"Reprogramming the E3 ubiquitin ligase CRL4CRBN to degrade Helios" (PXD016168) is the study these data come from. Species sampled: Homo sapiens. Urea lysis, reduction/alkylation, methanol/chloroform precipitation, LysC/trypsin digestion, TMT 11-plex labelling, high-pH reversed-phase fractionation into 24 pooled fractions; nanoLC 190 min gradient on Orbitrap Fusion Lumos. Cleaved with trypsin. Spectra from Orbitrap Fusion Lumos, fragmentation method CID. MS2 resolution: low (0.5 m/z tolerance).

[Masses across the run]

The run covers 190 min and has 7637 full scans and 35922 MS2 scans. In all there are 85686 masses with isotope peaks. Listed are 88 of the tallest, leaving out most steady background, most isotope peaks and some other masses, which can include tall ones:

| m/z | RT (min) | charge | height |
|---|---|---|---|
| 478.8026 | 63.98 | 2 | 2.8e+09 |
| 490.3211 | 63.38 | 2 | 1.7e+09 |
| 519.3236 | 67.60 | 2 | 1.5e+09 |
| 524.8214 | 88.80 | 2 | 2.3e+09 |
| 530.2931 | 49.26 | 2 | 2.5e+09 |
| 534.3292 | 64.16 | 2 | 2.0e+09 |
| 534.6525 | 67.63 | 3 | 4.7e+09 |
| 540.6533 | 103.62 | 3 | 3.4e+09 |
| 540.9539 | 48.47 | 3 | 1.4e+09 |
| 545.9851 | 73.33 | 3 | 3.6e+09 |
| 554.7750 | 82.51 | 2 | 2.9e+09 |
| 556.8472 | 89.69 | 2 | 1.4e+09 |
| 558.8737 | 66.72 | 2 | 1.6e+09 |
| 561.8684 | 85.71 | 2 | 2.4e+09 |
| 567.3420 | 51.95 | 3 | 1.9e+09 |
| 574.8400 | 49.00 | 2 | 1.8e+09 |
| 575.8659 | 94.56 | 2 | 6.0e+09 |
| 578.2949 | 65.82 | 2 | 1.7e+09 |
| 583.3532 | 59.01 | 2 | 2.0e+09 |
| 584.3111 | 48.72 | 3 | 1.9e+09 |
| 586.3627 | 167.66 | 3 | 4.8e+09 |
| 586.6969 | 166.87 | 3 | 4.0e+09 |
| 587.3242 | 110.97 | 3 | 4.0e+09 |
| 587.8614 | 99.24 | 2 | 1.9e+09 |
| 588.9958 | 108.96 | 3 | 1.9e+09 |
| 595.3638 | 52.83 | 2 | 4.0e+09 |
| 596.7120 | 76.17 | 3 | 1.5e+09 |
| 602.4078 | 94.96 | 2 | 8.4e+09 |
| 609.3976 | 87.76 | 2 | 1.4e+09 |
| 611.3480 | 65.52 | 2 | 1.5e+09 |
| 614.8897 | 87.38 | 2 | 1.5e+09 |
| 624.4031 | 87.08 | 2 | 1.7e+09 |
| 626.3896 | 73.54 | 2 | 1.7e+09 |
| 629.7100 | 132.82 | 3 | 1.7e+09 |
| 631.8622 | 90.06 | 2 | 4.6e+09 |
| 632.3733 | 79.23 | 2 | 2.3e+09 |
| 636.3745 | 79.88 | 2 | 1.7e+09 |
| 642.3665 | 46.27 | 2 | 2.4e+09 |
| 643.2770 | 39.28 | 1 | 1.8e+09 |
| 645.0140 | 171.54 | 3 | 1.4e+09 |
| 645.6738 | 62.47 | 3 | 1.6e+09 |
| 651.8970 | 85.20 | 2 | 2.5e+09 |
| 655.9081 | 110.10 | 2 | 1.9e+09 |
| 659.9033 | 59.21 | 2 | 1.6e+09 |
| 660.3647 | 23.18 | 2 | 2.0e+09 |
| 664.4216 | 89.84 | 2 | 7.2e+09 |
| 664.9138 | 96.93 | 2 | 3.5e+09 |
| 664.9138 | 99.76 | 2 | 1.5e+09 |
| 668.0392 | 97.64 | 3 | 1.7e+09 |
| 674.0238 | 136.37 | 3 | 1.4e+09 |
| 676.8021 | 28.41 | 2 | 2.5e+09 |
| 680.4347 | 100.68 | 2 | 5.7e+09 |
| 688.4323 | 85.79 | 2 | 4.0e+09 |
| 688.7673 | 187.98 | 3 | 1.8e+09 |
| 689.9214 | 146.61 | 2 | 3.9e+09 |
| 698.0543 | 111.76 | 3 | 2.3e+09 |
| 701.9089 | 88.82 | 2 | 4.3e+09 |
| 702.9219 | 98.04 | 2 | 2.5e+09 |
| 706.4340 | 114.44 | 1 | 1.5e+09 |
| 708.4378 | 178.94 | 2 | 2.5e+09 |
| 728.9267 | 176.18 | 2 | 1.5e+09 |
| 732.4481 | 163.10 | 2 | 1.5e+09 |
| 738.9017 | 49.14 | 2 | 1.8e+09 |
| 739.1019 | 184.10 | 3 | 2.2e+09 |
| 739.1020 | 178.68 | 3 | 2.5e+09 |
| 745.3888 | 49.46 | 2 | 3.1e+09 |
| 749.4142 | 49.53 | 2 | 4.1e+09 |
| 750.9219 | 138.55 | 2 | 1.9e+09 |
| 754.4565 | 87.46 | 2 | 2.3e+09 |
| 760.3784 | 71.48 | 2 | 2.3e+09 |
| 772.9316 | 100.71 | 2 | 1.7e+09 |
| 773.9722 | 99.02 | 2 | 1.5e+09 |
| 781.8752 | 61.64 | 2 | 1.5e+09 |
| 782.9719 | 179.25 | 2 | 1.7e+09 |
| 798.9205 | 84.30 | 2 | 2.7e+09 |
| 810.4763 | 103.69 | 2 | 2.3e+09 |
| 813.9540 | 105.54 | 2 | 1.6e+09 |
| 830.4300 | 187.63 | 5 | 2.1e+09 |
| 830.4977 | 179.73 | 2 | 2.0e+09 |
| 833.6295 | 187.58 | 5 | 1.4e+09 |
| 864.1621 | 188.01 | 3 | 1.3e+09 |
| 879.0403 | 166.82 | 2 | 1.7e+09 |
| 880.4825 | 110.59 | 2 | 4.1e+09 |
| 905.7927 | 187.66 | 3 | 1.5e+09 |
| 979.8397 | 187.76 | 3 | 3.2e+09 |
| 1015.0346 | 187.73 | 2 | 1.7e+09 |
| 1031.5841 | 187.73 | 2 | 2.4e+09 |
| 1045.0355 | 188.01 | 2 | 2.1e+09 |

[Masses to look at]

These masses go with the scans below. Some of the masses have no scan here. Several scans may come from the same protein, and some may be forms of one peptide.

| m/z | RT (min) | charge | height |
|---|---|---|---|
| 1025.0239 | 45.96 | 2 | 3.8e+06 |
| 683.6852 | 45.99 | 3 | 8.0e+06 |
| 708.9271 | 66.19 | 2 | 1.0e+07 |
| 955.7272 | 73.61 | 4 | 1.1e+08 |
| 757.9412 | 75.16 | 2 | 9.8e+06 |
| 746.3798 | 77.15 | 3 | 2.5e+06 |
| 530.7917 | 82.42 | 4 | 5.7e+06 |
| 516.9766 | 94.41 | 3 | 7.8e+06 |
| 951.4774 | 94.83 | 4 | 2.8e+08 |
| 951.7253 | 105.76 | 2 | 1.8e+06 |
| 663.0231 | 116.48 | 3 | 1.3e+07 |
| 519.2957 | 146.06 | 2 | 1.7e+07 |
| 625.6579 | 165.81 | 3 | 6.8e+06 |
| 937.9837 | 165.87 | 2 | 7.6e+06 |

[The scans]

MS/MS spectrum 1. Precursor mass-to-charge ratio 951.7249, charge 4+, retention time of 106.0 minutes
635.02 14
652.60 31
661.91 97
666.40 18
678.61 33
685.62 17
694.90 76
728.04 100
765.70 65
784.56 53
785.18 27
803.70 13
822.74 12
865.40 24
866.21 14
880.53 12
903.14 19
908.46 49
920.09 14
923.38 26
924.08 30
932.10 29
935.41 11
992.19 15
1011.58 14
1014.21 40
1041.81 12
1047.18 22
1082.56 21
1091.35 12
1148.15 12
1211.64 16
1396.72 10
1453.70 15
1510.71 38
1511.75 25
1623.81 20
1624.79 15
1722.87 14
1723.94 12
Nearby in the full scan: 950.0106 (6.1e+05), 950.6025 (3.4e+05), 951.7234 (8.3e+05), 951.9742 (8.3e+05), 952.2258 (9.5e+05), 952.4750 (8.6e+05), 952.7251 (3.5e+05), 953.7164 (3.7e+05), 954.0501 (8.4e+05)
Likeliest peptide: [TMT6plex]-TERPVNSAALSPN[Deamidated]YDHVVLGGGQEAMDVTTTSTR
Reliability: more likely than not, 70%
Other candidates: [TMT6plex]-TERPVN[Deamidated]SAALSPNYDHVVLGGGQEAMDVTTTSTR - less likely, 20%
The doubt is over which residue is modified.
Labelled peaks for the first candidate:
666.40 y6+
880.53 y8+ +DV
1011.58 y9+ +M
1082.56 y10+ +A
1211.64 y11+ +E
1396.72 y13+ +GQ
1453.70 y14+ +G
1510.71 y15+ +G
1623.81 y16+ +L
1722.87 y17+ +V
635.02 b10++
678.61 b11++ +S
923.38 b15++
992.19 b16++ +H
1041.81 b17++ +V
694.90 b17+++
1091.35 b18++ +V
728.04 b18+++
765.70 b19+++ +L
822.74 b22+++ +GGG
865.40 b23+++ +Q
932.10 b25+++ +EA
1014.21 b27+++ +MD
1047.18 b28+++ +V
908.46 b24+++ or b6-H2O+
1511.75 y15+ iso1
1624.79 y16+ iso1
1723.94 y17+ iso1

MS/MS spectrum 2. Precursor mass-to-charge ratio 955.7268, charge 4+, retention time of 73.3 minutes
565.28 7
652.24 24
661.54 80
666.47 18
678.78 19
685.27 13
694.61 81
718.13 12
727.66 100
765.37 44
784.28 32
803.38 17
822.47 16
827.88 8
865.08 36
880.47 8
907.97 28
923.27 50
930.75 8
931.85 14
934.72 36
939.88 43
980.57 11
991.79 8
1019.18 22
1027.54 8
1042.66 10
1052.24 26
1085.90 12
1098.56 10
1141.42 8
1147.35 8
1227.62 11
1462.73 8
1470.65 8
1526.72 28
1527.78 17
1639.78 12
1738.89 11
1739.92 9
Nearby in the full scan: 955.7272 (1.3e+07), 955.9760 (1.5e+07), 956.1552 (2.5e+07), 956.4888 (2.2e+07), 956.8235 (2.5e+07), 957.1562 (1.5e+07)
Likeliest peptide: [TMT6plex]-TERPVNSAALSPNYDHVVLGGGQEAM[Oxidation]DVTTTSTR at M+1
Reliability: highly likely, 85%
Labelled peaks:
565.28 y5+
666.47 y6+ +T
765.37 y7+ +V
880.47 y8+ +D
1027.54 y9+ +M[Oxidation]
1098.56 y10+ +A
1227.62 y11+ +E
1526.72 y15+
1639.78 y16+ +L
1738.89 y17+ +V
923.27 b15++
991.79 b16++ +H
694.61 b17+++ +V
727.66 b18+++ +V
1147.35 b19++ +L
803.38 b21+++ +GG
865.08 b23+++ +GQ
907.97 b24+++ +E
931.85 b25+++ +A
1470.65 b26++ +M[Oxidation]
980.57 b26+++
1019.18 b27+++ +D
1052.24 b28+++ +V
1085.90 b29+++ +T
718.13 b12-H2O++
678.78 b11++ or y12++
784.28 b20+++ or b13++
822.47 b22+++ or y23+++
1739.92 y17+ iso1

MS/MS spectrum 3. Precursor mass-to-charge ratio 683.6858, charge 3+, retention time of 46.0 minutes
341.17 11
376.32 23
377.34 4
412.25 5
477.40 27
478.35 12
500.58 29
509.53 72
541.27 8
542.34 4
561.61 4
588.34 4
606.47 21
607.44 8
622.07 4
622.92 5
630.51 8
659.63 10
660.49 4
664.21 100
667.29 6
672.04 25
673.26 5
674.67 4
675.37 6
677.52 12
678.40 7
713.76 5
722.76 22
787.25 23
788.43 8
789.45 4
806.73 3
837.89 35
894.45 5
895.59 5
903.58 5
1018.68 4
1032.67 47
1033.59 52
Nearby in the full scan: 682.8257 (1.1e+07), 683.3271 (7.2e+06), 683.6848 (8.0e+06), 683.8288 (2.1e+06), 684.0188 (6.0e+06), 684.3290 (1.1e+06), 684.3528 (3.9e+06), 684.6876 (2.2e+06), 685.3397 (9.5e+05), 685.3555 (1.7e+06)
Likeliest peptide: [TMT6plex]-SVGSLDDEPGGEAETK[TMT6plex]
Reliability: almost certain, 99%
Labelled peaks:
376.32 y1+ +K[TMT6plex]
477.40 y2+ +T
606.47 y3+ +E
677.52 y4+ +A
509.53 y8++
1032.67 b8+
722.76 b13++
787.25 b14++ +E
837.89 b15++ +T
588.34 y3-H2O+
500.58 y8-H2O++
377.34 y1+ iso1
607.44 y3+ iso1
678.40 y4+ iso1

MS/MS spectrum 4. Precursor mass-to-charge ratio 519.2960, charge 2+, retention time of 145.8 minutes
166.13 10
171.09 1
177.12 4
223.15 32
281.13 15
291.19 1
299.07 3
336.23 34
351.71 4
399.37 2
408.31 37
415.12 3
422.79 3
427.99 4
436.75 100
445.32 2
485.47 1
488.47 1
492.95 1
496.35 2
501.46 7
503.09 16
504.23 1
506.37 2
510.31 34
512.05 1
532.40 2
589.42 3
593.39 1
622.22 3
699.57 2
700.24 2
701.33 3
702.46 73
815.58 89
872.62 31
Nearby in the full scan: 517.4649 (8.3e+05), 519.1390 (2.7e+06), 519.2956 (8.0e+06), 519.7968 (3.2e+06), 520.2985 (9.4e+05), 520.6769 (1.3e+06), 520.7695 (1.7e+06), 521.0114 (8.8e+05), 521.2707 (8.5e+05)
Likeliest peptide: [TMT6plex]-NTSGILGF
Reliability: almost certain, 99%
Labelled peaks:
166.13 y1+ +F
223.15 y2+ +G
336.23 y3+ +L
445.32 b2+ +[TMT6plex]-NT
532.40 b3+ +S
589.42 b4+ +G
702.46 b5+ +I
815.58 b6+ +L
872.62 b7+ +G
510.31 precursor-H2O++

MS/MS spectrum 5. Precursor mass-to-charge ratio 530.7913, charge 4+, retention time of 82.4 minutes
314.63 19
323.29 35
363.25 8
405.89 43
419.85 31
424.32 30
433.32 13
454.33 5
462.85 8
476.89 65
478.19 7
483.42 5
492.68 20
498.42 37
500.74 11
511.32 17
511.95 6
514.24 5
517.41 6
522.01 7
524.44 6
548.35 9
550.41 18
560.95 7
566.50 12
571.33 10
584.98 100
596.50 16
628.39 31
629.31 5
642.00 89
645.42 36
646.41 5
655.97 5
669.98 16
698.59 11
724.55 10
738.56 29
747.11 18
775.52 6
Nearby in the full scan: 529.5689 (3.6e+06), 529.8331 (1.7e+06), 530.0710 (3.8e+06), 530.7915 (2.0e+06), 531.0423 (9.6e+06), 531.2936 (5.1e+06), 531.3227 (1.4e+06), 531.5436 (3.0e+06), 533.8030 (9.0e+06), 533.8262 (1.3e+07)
Likeliest peptide: [TMT6plex]-GHFGPINS[Dehydrated]VAFHPDGK[TMT6plex]
Reliability: highly likely, 90%
Labelled peaks:
433.32 y2+ +GK[TMT6plex]
548.35 y3+ +D
645.42 y4+ +P
323.29 y4++
500.74 y7++ +AFH
550.41 y8++ +V
584.98 y9++ +S[Dehydrated]
642.00 y10++ +N
698.59 y11++ +I
747.11 y12++ +P
498.42 y12+++
775.52 y13++ +G
566.50 y14+++ +F
424.32 b2+ +[TMT6plex]-GH
571.33 b3+ +F
628.39 b4+ +G
314.63 b4++
363.25 b5++ +P
419.85 b6++ +I
476.89 b7++ +N
511.32 b8++ +S[Dehydrated]
560.95 b9++ +V
596.50 b10++ +A
669.98 b11++ +F
738.56 b12++ +H
629.31 b4+ iso1
646.41 y4+ iso1

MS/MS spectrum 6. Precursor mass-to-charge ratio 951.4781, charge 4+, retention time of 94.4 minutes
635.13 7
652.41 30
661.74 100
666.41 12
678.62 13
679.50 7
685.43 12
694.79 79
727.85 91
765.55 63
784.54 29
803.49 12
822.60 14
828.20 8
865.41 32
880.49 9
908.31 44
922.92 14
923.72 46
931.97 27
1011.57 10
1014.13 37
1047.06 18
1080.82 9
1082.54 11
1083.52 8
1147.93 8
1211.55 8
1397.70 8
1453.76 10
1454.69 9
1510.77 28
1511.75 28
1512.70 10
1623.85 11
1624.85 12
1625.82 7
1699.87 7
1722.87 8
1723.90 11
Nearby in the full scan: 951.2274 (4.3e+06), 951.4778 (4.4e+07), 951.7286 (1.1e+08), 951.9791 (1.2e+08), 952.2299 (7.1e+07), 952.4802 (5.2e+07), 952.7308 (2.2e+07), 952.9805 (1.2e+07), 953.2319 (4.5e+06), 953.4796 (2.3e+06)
Likeliest peptide: [TMT6plex]-TERPVNSAALSPNYDHVVLGGGQEAMDVTTTSTR
Reliability: almost certain, 99%
Labelled peaks:
666.41 y6+
765.55 y7+ +V
880.49 y8+ +D
1011.57 y9+ +M
1082.54 y10+ +A
1211.55 y11+ +E
1453.76 y14+ +GGQ
1510.77 y15+ +G
1623.85 y16+ +L
1722.87 y17+ +V
635.13 b10++
678.62 b11++ +S
922.92 b15++
694.79 b17+++ +HV
803.49 b21+++ or y16-H2O++
1083.52 y10+ iso1
1454.69 y14+ iso1
1624.85 y16+ iso1

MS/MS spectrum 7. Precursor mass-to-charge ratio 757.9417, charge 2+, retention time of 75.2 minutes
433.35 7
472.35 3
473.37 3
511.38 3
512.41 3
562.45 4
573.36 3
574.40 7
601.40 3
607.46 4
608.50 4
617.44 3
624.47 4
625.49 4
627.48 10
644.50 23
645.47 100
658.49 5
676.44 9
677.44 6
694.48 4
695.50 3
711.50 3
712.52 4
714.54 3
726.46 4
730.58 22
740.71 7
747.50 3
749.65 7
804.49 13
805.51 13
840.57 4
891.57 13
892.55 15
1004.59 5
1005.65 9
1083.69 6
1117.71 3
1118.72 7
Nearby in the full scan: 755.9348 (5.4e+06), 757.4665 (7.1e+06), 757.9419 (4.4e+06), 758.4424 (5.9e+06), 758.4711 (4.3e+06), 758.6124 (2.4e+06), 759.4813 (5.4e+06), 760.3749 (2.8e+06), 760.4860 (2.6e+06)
Likeliest peptide: ANLVLLSGANEGK[TMT6plex]
Reliability: almost certain, 99%
Labelled peaks:
433.35 y2+ +GK[TMT6plex]
562.45 y3+ +E
676.44 y4+ +N
747.50 y5+ +A
804.49 y6+ +G
891.57 y7+ +S
1004.59 y8+ +L
1117.71 y9+ +L
511.38 b5+
624.47 b6+ +L
711.50 b7+ +S
658.49 y4-H2O+
607.46 b6-NH3+
694.48 b7-NH3+

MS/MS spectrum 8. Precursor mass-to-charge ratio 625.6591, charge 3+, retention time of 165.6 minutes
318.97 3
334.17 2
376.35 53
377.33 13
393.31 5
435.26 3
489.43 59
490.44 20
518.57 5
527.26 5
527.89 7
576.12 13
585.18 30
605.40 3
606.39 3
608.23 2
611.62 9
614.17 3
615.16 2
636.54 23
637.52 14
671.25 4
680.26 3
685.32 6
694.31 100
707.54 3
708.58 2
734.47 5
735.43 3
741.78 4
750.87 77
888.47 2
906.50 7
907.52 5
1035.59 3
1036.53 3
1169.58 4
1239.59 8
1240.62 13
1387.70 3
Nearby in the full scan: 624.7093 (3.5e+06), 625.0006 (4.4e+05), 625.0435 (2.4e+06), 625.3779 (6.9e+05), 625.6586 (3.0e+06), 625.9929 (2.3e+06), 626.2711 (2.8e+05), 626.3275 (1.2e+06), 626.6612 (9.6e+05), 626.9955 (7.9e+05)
Likeliest peptide: [TMT6plex]-YPDEN[Deamidated]GFDAFLK[TMT6plex]
Reliability: highly likely, 95%
Labelled peaks:
376.35 y1+ +K[TMT6plex]
489.43 y2+ +L
636.54 y3+ +F
318.97 y3++
707.54 y4+ +A
393.31 b1+ +[TMT6plex]-Y
605.40 b3+ +PD
734.47 b4+ +E
906.50 b6+ +N[Deamidated]G
527.26 b7++ +F
585.18 b8++ +D
1239.59 b9+ +A
888.47 b6-H2O+
1035.59 b7-H2O+
1036.53 b7-NH3+
576.12 b8-H2O++
611.62 b9-H2O++
377.33 y1+ iso1
907.52 b6+ iso1

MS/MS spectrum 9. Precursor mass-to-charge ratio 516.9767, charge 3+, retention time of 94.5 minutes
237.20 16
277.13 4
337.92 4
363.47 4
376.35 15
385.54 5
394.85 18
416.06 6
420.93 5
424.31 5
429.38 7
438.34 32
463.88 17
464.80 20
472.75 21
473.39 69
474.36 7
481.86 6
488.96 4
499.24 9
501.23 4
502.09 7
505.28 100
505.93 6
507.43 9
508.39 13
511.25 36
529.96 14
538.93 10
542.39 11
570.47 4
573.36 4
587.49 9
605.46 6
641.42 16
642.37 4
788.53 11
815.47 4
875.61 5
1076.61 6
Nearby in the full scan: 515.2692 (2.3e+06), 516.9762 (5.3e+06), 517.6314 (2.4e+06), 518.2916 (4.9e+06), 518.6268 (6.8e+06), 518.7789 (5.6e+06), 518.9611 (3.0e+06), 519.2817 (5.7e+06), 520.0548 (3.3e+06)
Likeliest peptide: [TMT6plex]-VLGAAFSSNPK[TMT6plex]
Reliability: almost certain, 99%
Labelled peaks:
376.35 y1+ +K[TMT6plex]
473.39 y2+ +P
237.20 y2++
337.92 y4++ +SN
499.24 b3+ +[TMT6plex]-VLG
641.42 b5+ +AA
788.53 b6+ +F
394.85 b6++
875.61 b7+ +S
438.34 b7++
1076.61 b9+ +SN
538.93 b9++
424.31 b2-H2O+
429.38 b7-H2O++
472.75 b8-H2O++
529.96 b9-H2O++
542.39 a4+
587.49 y3+ or b10++
511.25 precursor-H2O+++
474.36 y2+ iso1
642.37 b5+ iso1

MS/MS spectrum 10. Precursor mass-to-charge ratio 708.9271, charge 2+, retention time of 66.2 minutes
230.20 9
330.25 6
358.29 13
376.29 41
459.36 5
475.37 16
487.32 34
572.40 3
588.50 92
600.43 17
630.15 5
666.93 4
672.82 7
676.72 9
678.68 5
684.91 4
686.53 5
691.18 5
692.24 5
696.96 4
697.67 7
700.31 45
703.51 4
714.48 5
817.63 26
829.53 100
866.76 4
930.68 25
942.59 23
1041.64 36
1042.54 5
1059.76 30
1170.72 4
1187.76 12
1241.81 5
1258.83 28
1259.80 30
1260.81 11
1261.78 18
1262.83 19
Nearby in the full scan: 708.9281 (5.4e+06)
Likeliest peptide: [TMT6plex]-QEINDLVK[TMT6plex]
Reliability: almost certain, 99%
Labelled peaks:
376.29 y1+ +K[TMT6plex]
475.37 y2+ +V
588.50 y3+ +L
703.51 y4+ +D
817.63 y5+ +N
930.68 y6+ +I
1059.76 y7+ +E
358.29 b1+ +[TMT6plex]-Q
487.32 b2+ +E
600.43 b3+ +I
714.48 b4+ +N
829.53 b5+ +D
942.59 b6+ +L
1041.64 b7+ +V
330.25 a1+
459.36 a2+
572.40 a3+
700.31 precursor-H2O++
1042.54 b7+ iso1

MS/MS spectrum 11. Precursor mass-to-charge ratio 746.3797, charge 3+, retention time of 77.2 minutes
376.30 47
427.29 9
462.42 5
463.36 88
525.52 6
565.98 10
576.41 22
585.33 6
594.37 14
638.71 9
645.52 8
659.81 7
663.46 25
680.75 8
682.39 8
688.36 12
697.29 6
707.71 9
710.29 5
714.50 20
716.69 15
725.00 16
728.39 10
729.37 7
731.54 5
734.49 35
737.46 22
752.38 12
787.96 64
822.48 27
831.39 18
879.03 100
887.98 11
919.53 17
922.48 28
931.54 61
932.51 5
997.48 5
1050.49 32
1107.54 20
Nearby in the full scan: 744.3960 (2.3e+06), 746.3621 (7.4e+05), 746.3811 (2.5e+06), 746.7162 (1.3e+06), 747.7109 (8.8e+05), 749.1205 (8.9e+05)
Likeliest peptide: [TMT6plex]-QQGGGMMMGPGGGGAASLSK[TMT6plex]
Reliability: highly likely, 90%
Labelled peaks:
376.30 y1+ +K[TMT6plex]
463.36 y2+ +S
576.41 y3+ +L
663.46 y4+ +S
734.49 y5+ +A
919.53 y8+ +GGA
565.98 y11++ +PGG
594.37 y12++ +G
1050.49 b8+
1107.54 b9+ +G
688.36 b13++
752.38 b15++ +GA
787.96 b16++ +A
831.39 b17++ +S
887.98 b18++ +L
931.54 b19++ +S
645.52 y4-H2O+
585.33 y12-H2O++
822.48 b17-H2O++
879.03 b18-H2O++
922.48 b19-H2O++

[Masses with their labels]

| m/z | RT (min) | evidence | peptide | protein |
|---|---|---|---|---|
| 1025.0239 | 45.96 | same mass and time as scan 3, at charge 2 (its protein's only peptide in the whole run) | [TMT6plex]-SVGSLDDEPGGEAETK[TMT6plex] | TSFM (rests on one peptide) |
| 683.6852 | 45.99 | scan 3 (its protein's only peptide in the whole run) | [TMT6plex]-SVGSLDDEPGGEAETK[TMT6plex] | TSFM (rests on one peptide) |
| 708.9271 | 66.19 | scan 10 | [TMT6plex]-QEINDLVK[TMT6plex] | CNTLN |
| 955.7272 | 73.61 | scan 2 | [TMT6plex]-TERPVNSAALSPNYDHVVLGGGQEAM[Oxidation]DVTTTSTR at M+1 | EIF3I |
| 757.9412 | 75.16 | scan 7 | ANLVLLSGANEGK[TMT6plex] | NRDC |
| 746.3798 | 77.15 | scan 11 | [TMT6plex]-QQGGGMMMGPGGGGAASLSK[TMT6plex] | ARID1B |
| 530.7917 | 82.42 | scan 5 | [TMT6plex]-GHFGPINS[Dehydrated]VAFHPDGK[TMT6plex] | EIF3I |
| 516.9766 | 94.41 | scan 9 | [TMT6plex]-VLGAAFSSNPK[TMT6plex] | SIL1 |
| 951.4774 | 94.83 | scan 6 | [TMT6plex]-TERPVNSAALSPNYDHVVLGGGQEAMDVTTTSTR | EIF3I |
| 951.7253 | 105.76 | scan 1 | [TMT6plex]-TERPVNSAALSPN[Deamidated]YDHVVLGGGQEAMDVTTTSTR (site uncertain) | EIF3I |
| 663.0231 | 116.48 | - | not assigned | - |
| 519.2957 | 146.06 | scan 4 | [TMT6plex]-NTSGILGF | NRDC |
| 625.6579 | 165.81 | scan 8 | [TMT6plex]-YPDEN[Deamidated]GFDAFLK[TMT6plex] | NRDC |
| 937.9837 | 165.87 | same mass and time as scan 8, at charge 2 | [TMT6plex]-YPDEN[Deamidated]GFDAFLK[TMT6plex] | NRDC |

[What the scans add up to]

- Scans 1, 2, 5 and 6: 2 peptides of Eukaryotic translation initiation factor 3 subunit I (EIF3I, Q13347). These scans cover residues 228-261 and 283-298 of its 325 residues.
- Scans 4, 7 and 8: 3 peptides of Nardilysin (NRDC, O43847). These scans cover residues 246-257, 607-619 and 968-975 of its 1151 residues.